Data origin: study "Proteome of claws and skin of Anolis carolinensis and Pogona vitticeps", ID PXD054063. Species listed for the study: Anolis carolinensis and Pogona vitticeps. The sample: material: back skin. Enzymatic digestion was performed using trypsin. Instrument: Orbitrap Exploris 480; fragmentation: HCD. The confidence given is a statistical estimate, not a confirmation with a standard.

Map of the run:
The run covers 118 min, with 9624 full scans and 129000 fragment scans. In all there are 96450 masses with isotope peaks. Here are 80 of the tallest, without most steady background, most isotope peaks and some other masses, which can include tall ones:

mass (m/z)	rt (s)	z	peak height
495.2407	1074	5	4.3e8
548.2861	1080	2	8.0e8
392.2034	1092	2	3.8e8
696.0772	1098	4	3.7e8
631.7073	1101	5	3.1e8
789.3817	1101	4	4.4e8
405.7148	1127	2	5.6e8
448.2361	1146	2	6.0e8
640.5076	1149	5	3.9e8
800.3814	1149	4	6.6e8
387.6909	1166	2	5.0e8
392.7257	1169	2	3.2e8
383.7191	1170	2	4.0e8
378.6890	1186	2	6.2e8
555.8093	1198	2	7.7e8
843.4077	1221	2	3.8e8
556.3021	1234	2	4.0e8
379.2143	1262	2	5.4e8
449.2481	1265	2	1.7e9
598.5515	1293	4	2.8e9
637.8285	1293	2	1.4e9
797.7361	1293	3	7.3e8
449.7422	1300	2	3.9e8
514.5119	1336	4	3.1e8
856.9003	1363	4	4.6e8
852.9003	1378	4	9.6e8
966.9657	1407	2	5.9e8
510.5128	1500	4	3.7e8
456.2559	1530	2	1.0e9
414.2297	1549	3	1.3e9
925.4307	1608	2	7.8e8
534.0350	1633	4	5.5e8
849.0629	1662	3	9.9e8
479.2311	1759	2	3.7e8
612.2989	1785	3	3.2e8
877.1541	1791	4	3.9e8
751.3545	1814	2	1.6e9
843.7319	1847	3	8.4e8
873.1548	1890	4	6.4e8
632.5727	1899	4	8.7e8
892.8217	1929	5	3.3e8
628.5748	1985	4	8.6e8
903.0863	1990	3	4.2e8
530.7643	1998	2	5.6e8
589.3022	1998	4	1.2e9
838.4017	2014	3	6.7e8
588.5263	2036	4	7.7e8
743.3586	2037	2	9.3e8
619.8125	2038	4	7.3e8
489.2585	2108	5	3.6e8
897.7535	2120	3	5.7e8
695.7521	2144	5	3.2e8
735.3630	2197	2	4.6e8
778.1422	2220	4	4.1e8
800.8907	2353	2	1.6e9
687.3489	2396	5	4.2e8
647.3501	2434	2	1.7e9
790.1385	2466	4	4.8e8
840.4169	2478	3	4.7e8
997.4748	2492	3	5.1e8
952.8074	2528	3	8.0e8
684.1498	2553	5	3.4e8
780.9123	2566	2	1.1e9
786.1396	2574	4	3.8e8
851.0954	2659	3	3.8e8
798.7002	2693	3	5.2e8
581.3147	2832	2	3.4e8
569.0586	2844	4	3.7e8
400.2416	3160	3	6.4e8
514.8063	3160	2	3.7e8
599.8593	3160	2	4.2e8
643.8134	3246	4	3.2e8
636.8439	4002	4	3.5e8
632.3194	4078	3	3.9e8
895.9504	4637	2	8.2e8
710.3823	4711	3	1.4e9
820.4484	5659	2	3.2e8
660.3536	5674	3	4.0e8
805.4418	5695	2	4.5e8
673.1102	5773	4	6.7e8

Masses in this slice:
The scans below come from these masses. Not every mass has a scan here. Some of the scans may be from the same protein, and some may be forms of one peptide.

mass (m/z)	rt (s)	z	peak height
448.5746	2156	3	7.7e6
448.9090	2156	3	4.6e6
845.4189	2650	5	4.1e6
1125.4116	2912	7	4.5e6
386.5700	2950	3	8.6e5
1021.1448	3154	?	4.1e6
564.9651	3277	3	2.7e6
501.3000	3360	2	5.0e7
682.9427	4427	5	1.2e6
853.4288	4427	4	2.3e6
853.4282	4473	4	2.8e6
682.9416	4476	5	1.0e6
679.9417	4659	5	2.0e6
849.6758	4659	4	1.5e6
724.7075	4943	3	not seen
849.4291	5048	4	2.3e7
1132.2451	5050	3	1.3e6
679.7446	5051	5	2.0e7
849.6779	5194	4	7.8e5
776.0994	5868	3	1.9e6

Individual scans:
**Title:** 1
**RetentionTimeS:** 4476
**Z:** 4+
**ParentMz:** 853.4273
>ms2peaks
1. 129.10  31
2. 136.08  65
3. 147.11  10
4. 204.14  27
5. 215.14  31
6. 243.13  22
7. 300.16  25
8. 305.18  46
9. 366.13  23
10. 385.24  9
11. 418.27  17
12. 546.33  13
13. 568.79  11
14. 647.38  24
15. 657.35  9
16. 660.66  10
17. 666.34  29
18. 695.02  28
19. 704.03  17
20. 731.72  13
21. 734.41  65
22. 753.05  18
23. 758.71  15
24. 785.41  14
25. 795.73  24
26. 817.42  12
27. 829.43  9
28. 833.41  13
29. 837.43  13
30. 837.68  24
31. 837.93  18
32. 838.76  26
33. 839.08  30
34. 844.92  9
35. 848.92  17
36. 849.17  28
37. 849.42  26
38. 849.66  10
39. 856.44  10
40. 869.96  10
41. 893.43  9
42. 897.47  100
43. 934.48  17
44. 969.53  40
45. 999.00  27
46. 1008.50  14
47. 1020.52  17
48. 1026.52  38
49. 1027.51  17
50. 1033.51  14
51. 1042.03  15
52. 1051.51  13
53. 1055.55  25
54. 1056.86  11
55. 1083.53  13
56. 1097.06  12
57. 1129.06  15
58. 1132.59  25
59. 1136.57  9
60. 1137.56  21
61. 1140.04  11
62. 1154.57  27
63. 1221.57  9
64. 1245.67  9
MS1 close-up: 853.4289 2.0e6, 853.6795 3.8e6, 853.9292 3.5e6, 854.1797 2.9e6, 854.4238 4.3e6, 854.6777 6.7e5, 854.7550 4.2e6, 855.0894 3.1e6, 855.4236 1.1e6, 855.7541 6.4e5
Sequence: IEGLKEDLAYLNKNHEELM(ox)QEYSTQLTGK
Est. probability: 98%
Other candidates: none found
Fragment annotation: 129.10 (y1-18), 136.08 (immonium Y), 147.11 (y1), 204.14 (y2), 215.14 (a2), 243.13 (b2), 300.16 (b3), 305.18 (y3), 418.27 (y4), 546.33 (y5), 568.79 (y10-18^2), 647.38 (y6), 666.34 (b17^3), 704.03 (b18^3), 734.41 (y7), 753.05 (b19^3), 785.41 (b7), 795.73 (b20^3), 837.43 (precursor-64^4), 837.68 (precursor-64^4 isotope), 837.93 (precursor-64^4 2nd isotope), 838.76 (b21^3), 848.92 (precursor-18^4), 849.17 (precursor-17^4), 849.42 (precursor-17^4 isotope), 869.96 (b15^2), 897.47 (y8), 934.48 (b16^2), 969.53 (b9), 999.00 (b17^2), 1008.50 (y9-18), 1026.52 (y9), 1051.51 (y18-64^2), 1055.55 (b18^2), 1056.86 (y27^3), 1083.53 (y18^2), 1129.06 (b19^2), 1132.59 (b10), 1136.57 (y10-18), 1137.56 (y10-17), 1140.04 (y19^2), 1154.57 (y10), 1221.57 (y20^2), 1245.67 (b11)

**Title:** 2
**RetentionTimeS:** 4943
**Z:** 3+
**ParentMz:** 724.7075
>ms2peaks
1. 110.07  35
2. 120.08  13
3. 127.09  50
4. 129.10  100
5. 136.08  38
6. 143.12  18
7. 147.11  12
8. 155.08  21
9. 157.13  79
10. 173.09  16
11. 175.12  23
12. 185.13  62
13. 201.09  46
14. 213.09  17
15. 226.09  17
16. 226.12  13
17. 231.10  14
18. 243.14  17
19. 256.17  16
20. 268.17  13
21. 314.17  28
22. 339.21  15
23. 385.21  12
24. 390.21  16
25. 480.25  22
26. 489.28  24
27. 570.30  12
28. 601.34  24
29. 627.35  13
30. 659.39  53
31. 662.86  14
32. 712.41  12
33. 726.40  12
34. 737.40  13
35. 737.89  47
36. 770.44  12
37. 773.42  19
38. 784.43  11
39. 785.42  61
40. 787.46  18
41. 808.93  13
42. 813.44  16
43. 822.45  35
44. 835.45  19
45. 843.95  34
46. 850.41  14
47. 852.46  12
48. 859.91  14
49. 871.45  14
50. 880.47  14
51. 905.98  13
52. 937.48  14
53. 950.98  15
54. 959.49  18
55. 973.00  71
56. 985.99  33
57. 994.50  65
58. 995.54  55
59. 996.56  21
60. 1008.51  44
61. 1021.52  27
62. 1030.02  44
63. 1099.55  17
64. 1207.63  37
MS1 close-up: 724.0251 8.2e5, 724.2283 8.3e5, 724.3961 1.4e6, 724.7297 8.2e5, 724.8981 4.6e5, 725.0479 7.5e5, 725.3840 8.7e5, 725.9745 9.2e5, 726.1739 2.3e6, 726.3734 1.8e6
Sequence: LAADDFRLK(carb)YENELYLR
Est. probability: 30%
Other candidates: none found
Fragment annotation: 120.08 (immonium F), 136.08 (immonium Y), 157.13 (a2), 175.12 (y1), 185.13 (b2), 256.17 (b3), 835.45 (y12-17^2), 843.95 (y12^2), 985.99 (y15-17^2), 994.50 (y15^2), 1021.52 (y16-17^2), 1030.02 (y16^2), 1099.55 (y8)

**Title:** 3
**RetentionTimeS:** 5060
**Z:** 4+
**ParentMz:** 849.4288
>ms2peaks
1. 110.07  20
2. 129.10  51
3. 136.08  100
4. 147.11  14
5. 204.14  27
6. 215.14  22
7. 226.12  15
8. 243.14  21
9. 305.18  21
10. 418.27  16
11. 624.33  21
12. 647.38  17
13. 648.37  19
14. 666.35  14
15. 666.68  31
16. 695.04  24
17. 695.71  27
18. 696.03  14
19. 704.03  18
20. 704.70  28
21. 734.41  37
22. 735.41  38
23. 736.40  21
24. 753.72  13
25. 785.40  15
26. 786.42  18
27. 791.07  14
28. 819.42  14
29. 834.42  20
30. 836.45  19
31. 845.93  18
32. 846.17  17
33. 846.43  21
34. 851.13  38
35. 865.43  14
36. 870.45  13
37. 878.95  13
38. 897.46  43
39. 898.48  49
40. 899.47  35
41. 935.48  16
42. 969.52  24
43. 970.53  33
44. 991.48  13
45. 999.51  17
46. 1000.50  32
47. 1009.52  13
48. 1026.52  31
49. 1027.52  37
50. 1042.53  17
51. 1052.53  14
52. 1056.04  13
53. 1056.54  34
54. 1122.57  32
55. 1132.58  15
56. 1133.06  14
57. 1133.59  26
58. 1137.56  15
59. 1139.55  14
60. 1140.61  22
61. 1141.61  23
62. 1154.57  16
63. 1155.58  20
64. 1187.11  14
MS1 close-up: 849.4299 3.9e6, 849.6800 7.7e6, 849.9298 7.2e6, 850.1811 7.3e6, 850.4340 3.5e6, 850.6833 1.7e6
Compared with scan 1, this peptide measures about 15.99 Da lighter. The peaks in common include scan 1's y2, y3, y4, y6, y7, y8, y9 and y10.
Sequence: IEGLKEDLAYLNKNHEELMQEYSTQLTGK
Est. probability: 99%
Other candidates: none found
Fragment annotation: 110.07 (immonium H), 129.10 (y1-18), 136.08 (immonium Y), 147.11 (y1), 204.14 (y2), 215.14 (a2), 243.14 (b2), 305.18 (y3), 418.27 (y4), 647.38 (y6), 666.35 (b17^3), 666.68 (b17^3 isotope), 704.03 (b18^3), 734.41 (y7), 735.41 (b13-18^2), 785.40 (b7), 897.46 (y8), 898.48 (b8), 969.52 (b9), 1026.52 (y9), 1027.52 (y9 isotope), 1132.58 (b10), 1137.56 (y10-17), 1154.57 (y10), 1155.58 (y10 isotope)

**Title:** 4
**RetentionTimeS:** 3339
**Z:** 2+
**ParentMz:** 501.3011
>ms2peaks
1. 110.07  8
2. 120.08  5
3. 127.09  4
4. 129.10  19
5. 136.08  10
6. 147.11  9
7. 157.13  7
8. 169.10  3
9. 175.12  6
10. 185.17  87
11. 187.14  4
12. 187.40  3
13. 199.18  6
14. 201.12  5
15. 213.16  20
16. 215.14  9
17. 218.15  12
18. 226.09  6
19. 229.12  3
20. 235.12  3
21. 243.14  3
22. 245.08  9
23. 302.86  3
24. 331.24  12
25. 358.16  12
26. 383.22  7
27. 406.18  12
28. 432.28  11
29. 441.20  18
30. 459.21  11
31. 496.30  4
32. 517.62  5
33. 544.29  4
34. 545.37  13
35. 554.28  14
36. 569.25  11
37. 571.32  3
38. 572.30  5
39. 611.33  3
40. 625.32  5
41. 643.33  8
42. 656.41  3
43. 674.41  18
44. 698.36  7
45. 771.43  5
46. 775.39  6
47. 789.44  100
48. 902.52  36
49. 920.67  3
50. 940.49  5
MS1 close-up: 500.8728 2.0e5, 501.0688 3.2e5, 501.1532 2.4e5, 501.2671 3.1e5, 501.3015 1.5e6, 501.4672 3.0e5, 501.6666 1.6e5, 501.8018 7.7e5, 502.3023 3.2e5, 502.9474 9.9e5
Sequence: VLDELTLAK
Est. probability: 99%
Other candidates: none found
Fragment annotation: 129.10 (y1-18), 147.11 (y1), 185.17 (a2), 187.14 (int(LT-28)), 201.12 (y2-17), 213.16 (b2), 215.14 (int(LT)), 218.15 (y2), 229.12 (int(LD)), 243.14 (int(EL)), 245.08 (int(DE)), 331.24 (y3), 358.16 (int(LDE)), 432.28 (y4), 459.21 (int(DELT)), 545.37 (y5), 674.41 (y6), 771.43 (y7-18), 789.44 (y7), 902.52 (y8)

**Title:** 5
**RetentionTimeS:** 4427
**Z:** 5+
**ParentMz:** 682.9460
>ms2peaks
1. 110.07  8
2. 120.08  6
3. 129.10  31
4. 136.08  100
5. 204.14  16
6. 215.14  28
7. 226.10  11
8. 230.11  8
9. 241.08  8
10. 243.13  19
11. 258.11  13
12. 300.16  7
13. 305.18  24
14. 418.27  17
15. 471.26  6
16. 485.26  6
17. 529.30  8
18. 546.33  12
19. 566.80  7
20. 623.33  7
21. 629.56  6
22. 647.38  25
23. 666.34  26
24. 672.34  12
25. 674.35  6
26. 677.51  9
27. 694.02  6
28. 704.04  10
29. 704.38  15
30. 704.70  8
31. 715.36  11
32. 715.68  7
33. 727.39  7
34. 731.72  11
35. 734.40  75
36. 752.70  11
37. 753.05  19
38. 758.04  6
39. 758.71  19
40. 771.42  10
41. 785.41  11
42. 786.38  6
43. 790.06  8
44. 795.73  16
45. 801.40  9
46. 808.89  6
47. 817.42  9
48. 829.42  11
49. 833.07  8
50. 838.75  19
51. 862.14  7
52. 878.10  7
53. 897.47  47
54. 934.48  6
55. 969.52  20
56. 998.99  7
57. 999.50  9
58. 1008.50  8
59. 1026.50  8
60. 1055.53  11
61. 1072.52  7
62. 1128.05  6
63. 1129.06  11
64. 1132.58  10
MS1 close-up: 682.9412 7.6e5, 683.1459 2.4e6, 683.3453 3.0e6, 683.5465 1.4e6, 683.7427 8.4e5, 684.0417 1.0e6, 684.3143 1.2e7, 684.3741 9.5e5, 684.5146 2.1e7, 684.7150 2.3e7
The same neutral mass as scan 1, at another charge. Recurring here: that scan's y2, y3, y4, y5, y6, y7, y8 and y9.
Sequence: IEGLKEDLAYLNKNHEELM(ox)QEYSTQLTGK
Est. probability: 99%
Other candidates: none found
Fragment annotation: 110.07 (immonium H), 129.10 (y1-18), 136.08 (immonium Y), 204.14 (y2), 215.14 (a2), 230.11 (int(TQ)), 243.13 (b2), 258.11 (int(QE)), 300.16 (b3), 305.18 (y3), 418.27 (y4), 485.26 (b9^2), 529.30 (y5-17), 546.33 (y5), 566.80 (b10^2), 623.33 (b11^2), 647.38 (y6), 666.34 (b17^3), 704.04 (b18^3), 704.38 (b18^3 isotope), 734.40 (y7), 753.05 (b19^3), 785.41 (b7), 795.73 (b20^3), 838.75 (b21^3), 897.47 (y8), 934.48 (b16^2), 969.52 (b9), 998.99 (b17^2), 1008.50 (y9-18), 1026.50 (y9), 1055.53 (b18^2), 1129.06 (b19^2), 1132.58 (b10)

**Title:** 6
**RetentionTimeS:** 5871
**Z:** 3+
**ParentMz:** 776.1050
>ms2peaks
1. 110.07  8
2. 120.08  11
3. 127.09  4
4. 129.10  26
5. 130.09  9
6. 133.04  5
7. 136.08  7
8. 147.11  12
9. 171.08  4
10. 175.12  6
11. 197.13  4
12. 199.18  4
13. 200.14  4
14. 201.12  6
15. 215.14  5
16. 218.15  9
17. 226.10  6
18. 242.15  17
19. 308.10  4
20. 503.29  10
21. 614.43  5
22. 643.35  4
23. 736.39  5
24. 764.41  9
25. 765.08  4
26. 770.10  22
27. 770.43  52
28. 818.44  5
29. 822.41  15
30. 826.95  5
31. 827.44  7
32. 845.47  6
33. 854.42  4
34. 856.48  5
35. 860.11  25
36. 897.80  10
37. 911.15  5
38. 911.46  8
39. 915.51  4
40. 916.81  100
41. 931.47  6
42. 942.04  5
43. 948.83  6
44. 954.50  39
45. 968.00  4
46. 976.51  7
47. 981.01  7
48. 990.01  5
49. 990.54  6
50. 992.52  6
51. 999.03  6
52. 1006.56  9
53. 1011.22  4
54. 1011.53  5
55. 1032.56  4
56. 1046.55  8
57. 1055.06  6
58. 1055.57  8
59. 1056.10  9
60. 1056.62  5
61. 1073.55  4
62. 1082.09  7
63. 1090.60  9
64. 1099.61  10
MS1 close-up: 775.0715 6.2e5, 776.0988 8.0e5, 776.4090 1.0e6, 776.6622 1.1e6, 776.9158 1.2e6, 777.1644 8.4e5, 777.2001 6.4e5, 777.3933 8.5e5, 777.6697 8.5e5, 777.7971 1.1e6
Sequence: QSVEGDINGLRRVLDELTLAK
Est. probability: 85%
Other candidates: none found
Fragment annotation: 129.10 (y1-18), 130.09 (y1-17), 147.11 (y1), 200.14 (y2-18), 201.12 (y2-17), 218.15 (y2), 770.10 (precursor-18^3), 770.43 (precursor-17^3), 818.44 (b15-17^2), 826.95 (b15^2), 942.04 (y17^2), 990.01 (b18-17^2), 1006.56 (y18^2), 1046.55 (b19-17^2), 1055.06 (b19^2), 1055.57 (b19^2 isotope), 1056.10 (y19^2), 1082.09 (b20-17^2), 1090.60 (b20^2), 1099.61 (y20^2)

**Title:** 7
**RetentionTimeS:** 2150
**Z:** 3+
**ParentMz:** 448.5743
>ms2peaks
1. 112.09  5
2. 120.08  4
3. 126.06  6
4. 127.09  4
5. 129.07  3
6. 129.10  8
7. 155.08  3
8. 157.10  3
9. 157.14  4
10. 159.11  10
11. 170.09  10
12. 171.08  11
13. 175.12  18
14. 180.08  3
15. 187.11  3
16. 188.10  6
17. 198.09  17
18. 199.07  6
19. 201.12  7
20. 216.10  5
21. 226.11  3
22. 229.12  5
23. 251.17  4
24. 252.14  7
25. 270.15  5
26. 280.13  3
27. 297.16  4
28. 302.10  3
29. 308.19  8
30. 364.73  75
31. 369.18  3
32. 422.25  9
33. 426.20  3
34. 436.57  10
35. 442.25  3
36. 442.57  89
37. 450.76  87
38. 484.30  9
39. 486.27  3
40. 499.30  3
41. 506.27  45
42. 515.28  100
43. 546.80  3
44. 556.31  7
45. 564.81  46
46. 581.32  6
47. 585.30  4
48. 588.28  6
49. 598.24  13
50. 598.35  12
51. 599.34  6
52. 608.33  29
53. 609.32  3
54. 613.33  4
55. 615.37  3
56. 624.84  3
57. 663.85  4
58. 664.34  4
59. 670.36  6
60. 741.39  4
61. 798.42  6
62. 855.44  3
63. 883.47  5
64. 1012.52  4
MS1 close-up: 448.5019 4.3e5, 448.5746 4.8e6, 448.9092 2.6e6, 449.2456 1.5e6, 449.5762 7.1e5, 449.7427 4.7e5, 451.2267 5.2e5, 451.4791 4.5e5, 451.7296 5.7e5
Against scan 6, the neutral mass is about 982.59 Da lighter. Moved by the same mass, divided by the ion's charge: that scan's y17^2 to 450.76 (y8^2 here), y19^2 to 564.81 (y10^2 here), y20^2 to 608.33 (y11^2 here).
Sequence: QSVEGDINGLRR
Est. probability: 99%
Other candidates: none found
Fragment annotation: 112.09 (immonium R-17), 159.11 (int(SV-28)), 175.12 (y1), 187.11 (int(SV)), 188.10 (a2), 198.09 (b2-18), 199.07 (b2-17), 201.12 (int(VE-28)), 216.10 (b2), 229.12 (int(VE)), 251.17 (y4^2), 297.16 (b3-18), 302.10 (int(EGD)), 308.19 (y5^2), 364.73 (y6^2), 422.25 (y7^2), 426.20 (b4-18), 442.25 (y8-17^2), 442.57 (precursor-18^3), 450.76 (y8^2), 484.30 (y4-17), 506.27 (y9-18^2), 515.28 (y9^2), 564.81 (y10^2), 585.30 (b11^2), 608.33 (y11^2), 615.37 (y5), 883.47 (y8-17), 1012.52 (y9-17)

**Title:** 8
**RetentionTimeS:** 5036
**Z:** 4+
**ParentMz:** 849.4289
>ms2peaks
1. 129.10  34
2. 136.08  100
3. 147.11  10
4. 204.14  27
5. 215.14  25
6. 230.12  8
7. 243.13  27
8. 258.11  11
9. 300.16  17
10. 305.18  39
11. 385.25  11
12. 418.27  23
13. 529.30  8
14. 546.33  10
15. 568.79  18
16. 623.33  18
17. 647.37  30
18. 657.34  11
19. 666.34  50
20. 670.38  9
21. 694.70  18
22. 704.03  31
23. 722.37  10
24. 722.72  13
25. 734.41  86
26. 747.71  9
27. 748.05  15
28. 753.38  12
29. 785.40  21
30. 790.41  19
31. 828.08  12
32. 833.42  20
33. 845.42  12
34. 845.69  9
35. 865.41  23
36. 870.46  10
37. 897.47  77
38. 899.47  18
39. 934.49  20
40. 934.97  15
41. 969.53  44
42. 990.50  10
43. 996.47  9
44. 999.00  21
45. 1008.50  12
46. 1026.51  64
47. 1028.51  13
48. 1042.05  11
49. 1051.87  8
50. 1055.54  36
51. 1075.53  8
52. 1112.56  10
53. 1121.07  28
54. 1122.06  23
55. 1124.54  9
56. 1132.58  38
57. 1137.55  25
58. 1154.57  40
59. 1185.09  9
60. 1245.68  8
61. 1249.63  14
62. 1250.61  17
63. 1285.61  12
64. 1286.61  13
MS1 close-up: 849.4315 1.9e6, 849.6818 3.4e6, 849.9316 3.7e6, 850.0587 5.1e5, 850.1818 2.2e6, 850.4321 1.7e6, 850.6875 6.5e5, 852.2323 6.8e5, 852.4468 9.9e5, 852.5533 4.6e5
Same precursor as scan 3 and at about the same time. Recurring here: that scan's y2, y3, y4, y6, y7, y8, y9 and y10.
Sequence: IEGLKEDLAYLNKNHEELMQEYSTQLTGK
Est. probability: 99%
Other candidates: none found
Fragment annotation: 129.10 (y1-18), 136.08 (immonium Y), 147.11 (y1), 204.14 (y2), 215.14 (a2), 230.12 (int(TQ)), 243.13 (b2), 258.11 (int(QE)), 300.16 (b3), 305.18 (y3), 418.27 (y4), 529.30 (y5-17), 546.33 (y5), 568.79 (y10-18^2), 623.33 (b16^3), 647.37 (y6), 666.34 (b17^3), 670.38 (b6), 704.03 (b18^3), 734.41 (y7), 747.71 (b19^3), 785.40 (b7), 790.41 (b20^3), 833.42 (b21^3), 897.47 (y8), 934.49 (b16^2), 969.53 (b9), 990.50 (b17-17^2), 999.00 (b17^2), 1008.50 (y9-18), 1026.51 (y9), 1055.54 (b18^2), 1075.53 (y18^2), 1112.56 (b19-17^2), 1121.07 (b19^2), 1132.58 (b10), 1137.55 (y10-17), 1154.57 (y10), 1185.09 (b20^2), 1245.68 (b11), 1249.63 (b21^2), 1285.61 (y11), 1286.61 (y11 isotope)

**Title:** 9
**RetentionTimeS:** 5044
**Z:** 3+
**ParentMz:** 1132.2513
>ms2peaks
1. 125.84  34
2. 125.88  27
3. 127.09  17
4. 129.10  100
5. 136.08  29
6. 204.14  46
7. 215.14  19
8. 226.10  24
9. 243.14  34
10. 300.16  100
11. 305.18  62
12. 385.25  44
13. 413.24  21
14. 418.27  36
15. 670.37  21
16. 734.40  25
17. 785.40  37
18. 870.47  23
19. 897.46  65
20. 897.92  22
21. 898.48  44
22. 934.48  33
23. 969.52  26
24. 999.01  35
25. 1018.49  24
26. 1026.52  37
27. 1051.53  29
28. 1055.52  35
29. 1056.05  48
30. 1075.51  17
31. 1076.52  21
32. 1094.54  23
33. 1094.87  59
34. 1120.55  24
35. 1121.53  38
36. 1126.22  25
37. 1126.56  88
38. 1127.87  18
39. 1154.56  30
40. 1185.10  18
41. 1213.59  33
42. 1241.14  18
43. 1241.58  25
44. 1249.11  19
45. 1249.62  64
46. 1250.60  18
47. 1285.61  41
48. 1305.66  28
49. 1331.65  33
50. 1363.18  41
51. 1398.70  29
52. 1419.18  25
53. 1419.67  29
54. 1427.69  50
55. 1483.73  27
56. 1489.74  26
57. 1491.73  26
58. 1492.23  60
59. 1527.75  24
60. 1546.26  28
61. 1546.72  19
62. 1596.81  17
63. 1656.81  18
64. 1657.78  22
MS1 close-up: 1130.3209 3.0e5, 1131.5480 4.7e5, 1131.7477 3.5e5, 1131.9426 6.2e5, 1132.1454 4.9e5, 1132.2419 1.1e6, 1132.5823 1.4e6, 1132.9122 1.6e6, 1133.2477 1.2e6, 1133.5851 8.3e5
The same neutral mass as scan 8, at another charge and at about the same time. Recurring here: scan 8's y3, y4, y7, y8, y9, y10, y11 and y18^2.
Sequence: IEGLKEDLAYLNKNHEELMQEYSTQLTGK
Est. probability: 90%
Other candidates: none found
Fragment annotation: 129.10 (y1-18), 136.08 (immonium Y), 204.14 (y2), 215.14 (a2), 243.14 (b2), 300.16 (b3), 305.18 (y3), 385.25 (a4), 413.24 (b4), 418.27 (y4), 670.37 (b6), 734.40 (y7), 785.40 (b7), 897.46 (y8), 898.48 (b8), 934.48 (b16^2), 969.52 (b9), 999.01 (b17^2), 1018.49 (y17^2), 1026.52 (y9), 1051.53 (y27^3), 1075.51 (y18^2), 1094.54 (y28^3), 1094.87 (y28^3 isotope), 1126.22 (precursor-18^3), 1126.56 (precursor-17^3), 1154.56 (y10), 1185.10 (b20^2), 1213.59 (y20^2), 1249.11 (y21^2), 1249.62 (b21^2), 1285.61 (y11), 1305.66 (y22^2), 1363.18 (y23^2), 1398.70 (y12), 1419.18 (y24-17^2), 1427.69 (y24^2), 1491.73 (y25^2), 1492.23 (y25^2 isotope), 1527.75 (y13), 1656.81 (y14)

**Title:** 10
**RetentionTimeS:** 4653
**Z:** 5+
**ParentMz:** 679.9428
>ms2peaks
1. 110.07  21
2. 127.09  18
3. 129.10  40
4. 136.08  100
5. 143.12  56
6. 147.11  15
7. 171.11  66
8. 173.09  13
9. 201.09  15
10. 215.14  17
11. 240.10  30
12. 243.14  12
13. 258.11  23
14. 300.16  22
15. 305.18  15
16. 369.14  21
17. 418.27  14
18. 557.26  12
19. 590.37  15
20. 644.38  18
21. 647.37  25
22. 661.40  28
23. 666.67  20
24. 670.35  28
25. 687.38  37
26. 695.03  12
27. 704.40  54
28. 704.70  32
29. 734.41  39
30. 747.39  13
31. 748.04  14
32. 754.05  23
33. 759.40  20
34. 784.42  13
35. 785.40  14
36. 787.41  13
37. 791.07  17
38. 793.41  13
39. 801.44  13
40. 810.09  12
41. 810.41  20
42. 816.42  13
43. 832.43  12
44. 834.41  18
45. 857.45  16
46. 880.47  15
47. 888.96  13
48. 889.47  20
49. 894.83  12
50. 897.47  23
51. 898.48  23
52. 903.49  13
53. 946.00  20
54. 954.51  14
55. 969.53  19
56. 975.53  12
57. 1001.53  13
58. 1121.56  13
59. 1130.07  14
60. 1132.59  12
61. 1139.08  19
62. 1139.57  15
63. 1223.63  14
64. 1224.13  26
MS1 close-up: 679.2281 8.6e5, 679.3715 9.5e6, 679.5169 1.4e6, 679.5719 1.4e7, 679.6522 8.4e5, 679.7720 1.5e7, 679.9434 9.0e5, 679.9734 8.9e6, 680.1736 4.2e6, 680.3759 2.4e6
Sequence: IEGLKEDLAYLNKN(deam)HEELMQEYSTQLTGK
Est. probability: 45%
Other candidates: IEGLKEDLAYLN(deam)KNHEELMQEYSTQLTGK (prob. 40%)
Fragment annotation (top candidate): 110.07 (immonium H), 129.10 (y1-18), 136.08 (immonium Y), 147.11 (y1), 215.14 (a2), 243.14 (b2), 300.16 (b3), 305.18 (y3), 418.27 (y4), 647.37 (y6), 666.67 (b17^3), 734.41 (y7), 748.04 (b19^3), 785.40 (b7), 793.41 (b14-17^2), 880.47 (b8-18), 897.47 (y8), 898.48 (b8), 969.53 (b9), 1121.56 (b19^2), 1132.59 (b10)

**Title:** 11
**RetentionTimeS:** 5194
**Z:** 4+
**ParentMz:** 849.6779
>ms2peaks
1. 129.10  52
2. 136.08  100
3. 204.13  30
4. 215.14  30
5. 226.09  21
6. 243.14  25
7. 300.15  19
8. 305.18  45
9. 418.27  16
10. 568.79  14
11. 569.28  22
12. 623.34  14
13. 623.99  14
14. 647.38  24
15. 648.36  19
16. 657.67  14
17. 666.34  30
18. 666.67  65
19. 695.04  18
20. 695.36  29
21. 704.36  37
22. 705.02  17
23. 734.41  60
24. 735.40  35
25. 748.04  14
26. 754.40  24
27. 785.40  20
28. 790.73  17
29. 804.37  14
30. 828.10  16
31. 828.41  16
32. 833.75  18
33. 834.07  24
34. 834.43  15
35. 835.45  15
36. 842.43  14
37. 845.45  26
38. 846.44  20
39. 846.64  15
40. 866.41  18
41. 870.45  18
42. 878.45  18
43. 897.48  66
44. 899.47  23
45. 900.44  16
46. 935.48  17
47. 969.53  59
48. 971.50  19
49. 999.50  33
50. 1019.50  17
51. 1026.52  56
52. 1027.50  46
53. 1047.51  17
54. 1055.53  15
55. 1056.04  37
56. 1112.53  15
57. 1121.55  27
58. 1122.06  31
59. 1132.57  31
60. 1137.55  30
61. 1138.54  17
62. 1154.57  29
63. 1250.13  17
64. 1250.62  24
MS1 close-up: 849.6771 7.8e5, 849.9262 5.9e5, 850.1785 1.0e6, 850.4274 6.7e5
Relative to scan 9, the neutral mass is about 0.95 Da heavier. Shared peaks include that scan's b9, y2, y3, y4, y7, y8, y9 and y10. Moved by the same mass, divided by the ion's charge: scan 9's b17^2 to 999.50.
Sequence: IEGLKEDLAYLNKN(deam)HEELMQEYSTQLTGK
Est. probability: 50%
Other candidates: IEGLKEDLAYLN(deam)KNHEELMQEYSTQLTGK (prob. 45%)
Fragment annotation (top candidate): 129.10 (y1-18), 136.08 (immonium Y), 204.13 (y2), 215.14 (a2), 243.14 (b2), 300.15 (b3), 305.18 (y3), 418.27 (y4), 568.79 (y10-18^2), 569.28 (y10-17^2), 623.34 (b11^2), 647.38 (y6), 666.67 (b17^3), 704.36 (b18^3), 734.41 (y7), 735.40 (b13-18^2), 748.04 (b19^3), 785.40 (b7), 790.73 (b20^3), 833.75 (b21^3), 870.45 (b15^2), 897.48 (y8), 969.53 (b9), 999.50 (b17^2), 1026.52 (y9), 1047.51 (b18-17^2), 1056.04 (b18^2), 1121.55 (b19^2), 1132.57 (b10), 1137.55 (y10-17), 1154.57 (y10)

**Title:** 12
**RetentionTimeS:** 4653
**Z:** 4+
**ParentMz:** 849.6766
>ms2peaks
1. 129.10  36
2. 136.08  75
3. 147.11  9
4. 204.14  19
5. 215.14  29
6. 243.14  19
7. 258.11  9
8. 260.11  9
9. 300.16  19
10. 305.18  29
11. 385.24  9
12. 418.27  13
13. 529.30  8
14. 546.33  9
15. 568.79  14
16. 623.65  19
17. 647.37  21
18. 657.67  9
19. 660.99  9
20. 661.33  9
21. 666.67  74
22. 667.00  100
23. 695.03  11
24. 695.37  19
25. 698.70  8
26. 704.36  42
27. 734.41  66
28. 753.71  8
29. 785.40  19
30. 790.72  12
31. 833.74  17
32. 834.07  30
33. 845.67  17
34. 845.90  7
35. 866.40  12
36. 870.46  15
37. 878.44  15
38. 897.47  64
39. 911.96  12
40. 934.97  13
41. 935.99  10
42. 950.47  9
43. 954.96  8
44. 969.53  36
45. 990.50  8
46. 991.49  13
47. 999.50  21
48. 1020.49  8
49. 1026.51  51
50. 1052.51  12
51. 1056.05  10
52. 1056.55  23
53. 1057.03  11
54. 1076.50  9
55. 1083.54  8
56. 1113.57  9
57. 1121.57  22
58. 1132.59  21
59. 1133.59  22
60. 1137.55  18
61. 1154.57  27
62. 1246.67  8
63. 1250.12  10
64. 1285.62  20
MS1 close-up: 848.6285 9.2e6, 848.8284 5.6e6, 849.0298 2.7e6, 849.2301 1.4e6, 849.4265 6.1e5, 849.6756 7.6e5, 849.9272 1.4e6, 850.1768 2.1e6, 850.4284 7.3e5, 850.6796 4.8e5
Against scan 9, this peptide measures about 0.95 Da heavier. Shared peaks include that scan's y2, y3, y4, y7, y8, y9, y10 and y11. Shifted by that mass, divided by the ion's charge: that scan's b16^2 to 934.97, b17^2 to 999.50, b21^2 to 1250.12.
Sequence: IEGLKEDLAYLN(deam)KNHEELMQEYSTQLTGK
Est. probability: 50%
Other candidates: IEGLKEDLAYLNKN(deam)HEELMQEYSTQLTGK (prob. 45%)
Fragment annotation (top candidate): 129.10 (y1-18), 136.08 (immonium Y), 147.11 (y1), 204.14 (y2), 215.14 (a2), 243.14 (b2), 258.11 (int(QE)), 260.11 (int(MQ)), 300.16 (b3), 305.18 (y3), 418.27 (y4), 529.30 (y5-17), 546.33 (y5), 568.79 (y10-18^2), 623.65 (b16^3), 647.37 (y6), 666.67 (b17^3), 667.00 (b17^3 isotope), 704.36 (b18^3), 734.41 (y7), 785.40 (b7), 790.72 (b20^3), 833.74 (b21^3), 834.07 (b21^3 isotope), 870.46 (b15^2), 897.47 (y8), 934.97 (b16^2), 969.53 (b9), 990.50 (b17-18^2), 999.50 (b17^2), 1026.51 (y9), 1056.05 (b18^2), 1056.55 (b18^2 isotope), 1121.57 (b19^2), 1132.59 (b10), 1133.59 (b10 isotope), 1137.55 (y10-17), 1154.57 (y10), 1250.12 (b21^2), 1285.62 (y11)

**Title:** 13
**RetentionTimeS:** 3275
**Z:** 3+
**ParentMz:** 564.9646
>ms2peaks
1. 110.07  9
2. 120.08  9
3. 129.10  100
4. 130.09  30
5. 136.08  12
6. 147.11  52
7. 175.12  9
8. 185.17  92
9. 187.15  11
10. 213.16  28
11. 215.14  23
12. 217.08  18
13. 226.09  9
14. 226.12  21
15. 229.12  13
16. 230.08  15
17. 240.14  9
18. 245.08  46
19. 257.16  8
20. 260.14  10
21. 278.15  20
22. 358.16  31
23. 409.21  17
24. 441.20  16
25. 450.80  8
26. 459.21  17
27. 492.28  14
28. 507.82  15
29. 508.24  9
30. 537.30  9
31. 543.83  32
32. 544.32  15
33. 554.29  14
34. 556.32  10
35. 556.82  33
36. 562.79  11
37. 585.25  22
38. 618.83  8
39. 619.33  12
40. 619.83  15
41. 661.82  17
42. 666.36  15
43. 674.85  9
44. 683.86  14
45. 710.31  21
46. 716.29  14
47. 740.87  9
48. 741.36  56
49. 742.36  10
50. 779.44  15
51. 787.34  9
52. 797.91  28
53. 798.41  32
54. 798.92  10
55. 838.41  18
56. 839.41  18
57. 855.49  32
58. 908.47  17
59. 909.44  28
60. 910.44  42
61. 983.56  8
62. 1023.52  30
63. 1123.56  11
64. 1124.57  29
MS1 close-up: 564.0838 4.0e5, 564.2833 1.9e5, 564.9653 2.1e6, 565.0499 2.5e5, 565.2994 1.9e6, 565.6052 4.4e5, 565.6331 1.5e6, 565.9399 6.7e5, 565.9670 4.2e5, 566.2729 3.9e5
Against scan 4, this peptide measures about 691.28 Da heavier. The peaks in common include that scan's b2 and y1. Moved by the same mass: scan 4's y2 to 909.44 (y8 here), y4 to 1123.56 (y10 here).
Sequence: VLDELTLAKSDTEMK
Est. probability: 99%
Other candidates: none found
Fragment annotation: 129.10 (y1-18), 130.09 (y1-17), 147.11 (y1), 185.17 (a2), 213.16 (b2), 260.14 (y2-18), 278.15 (y2), 358.16 (int(LDE)), 459.21 (int(DELT)), 508.24 (y4), 618.83 (y11^2), 710.31 (y6), 740.87 (y13^2), 838.41 (y7), 839.41 (y7 isotope), 855.49 (b8), 909.44 (y8), 983.56 (b9), 1123.56 (y10)

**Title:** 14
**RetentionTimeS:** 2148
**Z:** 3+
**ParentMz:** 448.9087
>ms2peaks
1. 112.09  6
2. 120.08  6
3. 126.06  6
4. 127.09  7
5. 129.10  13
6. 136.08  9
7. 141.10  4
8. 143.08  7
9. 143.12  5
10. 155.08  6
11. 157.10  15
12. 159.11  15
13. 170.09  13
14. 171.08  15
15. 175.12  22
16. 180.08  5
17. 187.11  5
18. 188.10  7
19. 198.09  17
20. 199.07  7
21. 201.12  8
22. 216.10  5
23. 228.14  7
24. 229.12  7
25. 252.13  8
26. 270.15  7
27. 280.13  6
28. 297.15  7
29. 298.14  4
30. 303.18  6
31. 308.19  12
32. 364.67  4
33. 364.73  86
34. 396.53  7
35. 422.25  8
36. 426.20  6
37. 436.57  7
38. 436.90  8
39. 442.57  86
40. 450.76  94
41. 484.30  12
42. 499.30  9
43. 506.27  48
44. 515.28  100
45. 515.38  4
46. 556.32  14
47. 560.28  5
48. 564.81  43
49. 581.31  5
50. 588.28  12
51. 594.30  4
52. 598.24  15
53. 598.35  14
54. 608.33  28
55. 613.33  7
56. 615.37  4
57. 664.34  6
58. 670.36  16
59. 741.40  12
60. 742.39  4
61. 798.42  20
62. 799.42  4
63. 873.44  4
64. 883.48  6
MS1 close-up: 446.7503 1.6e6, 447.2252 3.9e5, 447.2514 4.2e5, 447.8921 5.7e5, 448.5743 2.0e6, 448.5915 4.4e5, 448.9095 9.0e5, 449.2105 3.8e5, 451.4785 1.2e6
Sequence: QSVEGDINGLRR selected as M+1
Est. probability: 99%
Other candidates: none found
Fragment annotation: 112.09 (immonium R-17), 159.11 (int(SV-28)), 175.12 (y1), 187.11 (int(SV)), 188.10 (a2), 198.09 (b2-18), 199.07 (b2-17), 201.12 (int(VE-28)), 216.10 (b2), 228.14 (int(IN)), 229.12 (int(VE)), 297.15 (b3-18), 298.14 (b3-17), 308.19 (y5^2), 364.73 (y6^2), 422.25 (y7^2), 426.20 (b4-18), 442.57 (precursor-18^3), 450.76 (y8^2), 484.30 (y4-17), 506.27 (y9-18^2), 515.28 (y9^2), 564.81 (y10^2), 598.24 (b6-18), 598.35 (y5-17), 608.33 (y11^2), 615.37 (y5), 883.48 (y8-17)

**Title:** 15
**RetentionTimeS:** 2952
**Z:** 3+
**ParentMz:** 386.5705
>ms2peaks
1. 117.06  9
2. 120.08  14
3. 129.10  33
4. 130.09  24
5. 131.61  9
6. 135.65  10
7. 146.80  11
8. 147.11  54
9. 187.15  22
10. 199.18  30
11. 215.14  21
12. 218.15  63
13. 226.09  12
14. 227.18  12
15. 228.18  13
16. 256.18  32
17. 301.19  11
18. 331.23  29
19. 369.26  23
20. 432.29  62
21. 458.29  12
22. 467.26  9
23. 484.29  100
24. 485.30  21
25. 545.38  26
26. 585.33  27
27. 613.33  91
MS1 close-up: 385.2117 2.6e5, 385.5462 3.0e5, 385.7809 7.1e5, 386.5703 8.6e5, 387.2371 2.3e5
Against scan 4, the neutral mass is about 156.10 Da heavier. Recurring here: that scan's y1, y2, y3 and y4. Moved by the same mass: that scan's b2 to 369.26 (b3 here).
Sequence: RVLDELTLAK
Est. probability: 99%
Other candidates: none found
Fragment annotation: 120.08 (b2-17^2), 129.10 (y1-18), 130.09 (y1-17), 147.11 (y1), 187.15 (int(LT-28)), 215.14 (int(LT)), 218.15 (y2), 228.18 (a2), 256.18 (b2), 331.23 (y3), 369.26 (b3), 432.29 (y4), 467.26 (b4-17), 484.29 (b4), 613.33 (b5)

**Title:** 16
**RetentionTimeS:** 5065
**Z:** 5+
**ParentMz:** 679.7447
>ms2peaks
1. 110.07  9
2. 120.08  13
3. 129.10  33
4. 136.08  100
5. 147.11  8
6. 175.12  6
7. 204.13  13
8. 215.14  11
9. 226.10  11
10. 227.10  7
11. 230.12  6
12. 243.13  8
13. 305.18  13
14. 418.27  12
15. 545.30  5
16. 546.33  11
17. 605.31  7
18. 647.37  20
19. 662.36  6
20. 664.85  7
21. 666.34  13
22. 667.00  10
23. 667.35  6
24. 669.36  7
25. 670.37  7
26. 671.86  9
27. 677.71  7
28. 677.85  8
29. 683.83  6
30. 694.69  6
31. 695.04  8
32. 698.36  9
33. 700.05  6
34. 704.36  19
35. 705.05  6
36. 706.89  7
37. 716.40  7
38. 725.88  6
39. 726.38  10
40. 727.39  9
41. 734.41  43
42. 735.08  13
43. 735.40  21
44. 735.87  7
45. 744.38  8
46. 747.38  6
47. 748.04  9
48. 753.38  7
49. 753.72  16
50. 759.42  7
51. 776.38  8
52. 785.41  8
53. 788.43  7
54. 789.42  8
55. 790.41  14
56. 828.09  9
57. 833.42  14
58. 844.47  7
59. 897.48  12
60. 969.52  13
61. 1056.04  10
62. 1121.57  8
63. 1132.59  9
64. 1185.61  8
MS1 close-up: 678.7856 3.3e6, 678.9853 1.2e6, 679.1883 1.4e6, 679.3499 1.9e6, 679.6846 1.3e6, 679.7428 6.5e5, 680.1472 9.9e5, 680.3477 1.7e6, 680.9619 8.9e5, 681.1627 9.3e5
Same neutral mass as scan 8, in a different charge state and at about the same time. The peaks in common include scan 8's y1, y2, y3, y4, y5, y6, y7 and y8.
Sequence: IEGLKEDLAYLNKNHEELMQEYSTQLTGK
Est. probability: 99%
Other candidates: none found
Fragment annotation: 110.07 (immonium H), 129.10 (y1-18), 136.08 (immonium Y), 147.11 (y1), 204.13 (y2), 215.14 (a2), 230.12 (int(TQ)), 243.13 (b2), 305.18 (y3), 418.27 (y4), 546.33 (y5), 647.37 (y6), 666.34 (b17^3), 670.37 (b6), 671.86 (b12-17^2), 716.40 (y7-18), 734.41 (y7), 735.40 (b13-18^2), 785.41 (b7), 790.41 (b20^3), 833.42 (b21^3), 897.48 (y8), 969.52 (b9), 1132.59 (b10)

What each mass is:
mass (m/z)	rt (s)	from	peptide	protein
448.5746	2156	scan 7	QSVEGDINGLRR	Keratin, type I cytoskeletal 19-like (A0ABM5GRU0) (or a close relative)
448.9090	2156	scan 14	QSVEGDINGLRR selected as M+1	Keratin, type I cytoskeletal 19-like (A0ABM5GRU0) (or a close relative)
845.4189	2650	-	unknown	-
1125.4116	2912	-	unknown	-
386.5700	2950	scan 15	RVLDELTLAK	Keratin, type I cytoskeletal 19-like (A0ABM5GRU0) (or a close relative)
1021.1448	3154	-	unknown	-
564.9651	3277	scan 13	VLDELTLAKSDTEMK	Keratin, type I cytoskeletal 19-like (A0ABM5GRU0) (or a close relative)
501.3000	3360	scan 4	VLDELTLAK	Keratin, type I cytoskeletal 19-like (A0ABM5GRU0) (or a close relative)
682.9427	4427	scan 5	IEGLKEDLAYLNKNHEELM(ox)QEYSTQLTGK	Keratin, type I cytoskeletal 19-like (A0ABM5GRU0) (or a close relative)
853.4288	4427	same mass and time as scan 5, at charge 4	IEGLKEDLAYLNKNHEELM(ox)QEYSTQLTGK	Keratin, type I cytoskeletal 19-like (A0ABM5GRU0) (or a close relative)
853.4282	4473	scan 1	IEGLKEDLAYLNKNHEELM(ox)QEYSTQLTGK	Keratin, type I cytoskeletal 19-like (A0ABM5GRU0) (or a close relative)
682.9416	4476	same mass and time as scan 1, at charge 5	IEGLKEDLAYLNKNHEELM(ox)QEYSTQLTGK	Keratin, type I cytoskeletal 19-like (A0ABM5GRU0) (or a close relative)
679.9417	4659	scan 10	IEGLKEDLAYLNKN(deam)HEELMQEYSTQLTGK (site uncertain)	Keratin, type I cytoskeletal 19-like (A0ABM5GRU0) (or a close relative)
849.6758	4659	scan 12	IEGLKEDLAYLN(deam)KNHEELMQEYSTQLTGK (site uncertain)	Keratin, type I cytoskeletal 19-like (A0ABM5GRU0) (or a close relative)
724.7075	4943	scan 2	LAADDFRLK(carb)YENELYLR (only a guess)	Keratin, type I cytoskeletal 19-like (A0ABM5GRU0) (or a close relative), if the peptide is right
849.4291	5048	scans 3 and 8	IEGLKEDLAYLNKNHEELMQEYSTQLTGK	Keratin, type I cytoskeletal 19-like (A0ABM5GRU0) (or a close relative)
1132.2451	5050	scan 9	IEGLKEDLAYLNKNHEELMQEYSTQLTGK	Keratin, type I cytoskeletal 19-like (A0ABM5GRU0) (or a close relative)
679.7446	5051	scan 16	IEGLKEDLAYLNKNHEELMQEYSTQLTGK	Keratin, type I cytoskeletal 19-like (A0ABM5GRU0) (or a close relative)
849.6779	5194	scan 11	IEGLKEDLAYLNKN(deam)HEELMQEYSTQLTGK (site uncertain)	Keratin, type I cytoskeletal 19-like (A0ABM5GRU0) (or a close relative)
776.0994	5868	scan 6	QSVEGDINGLRRVLDELTLAK	Keratin, type I cytoskeletal 19-like (A0ABM5GRU0) (or a close relative)

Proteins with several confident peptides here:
- Scans 1, 3, 4, 5, 6, 7, 8, 9, 10, 11, 12, 13, 14, 15 and 16: 6 peptides of Keratin, type I cytoskeletal 19-like (LOC110074850, A0ABM5GRU0). These scans cover residues 248-303 of its 518 residues. Scan 2 may belong here too.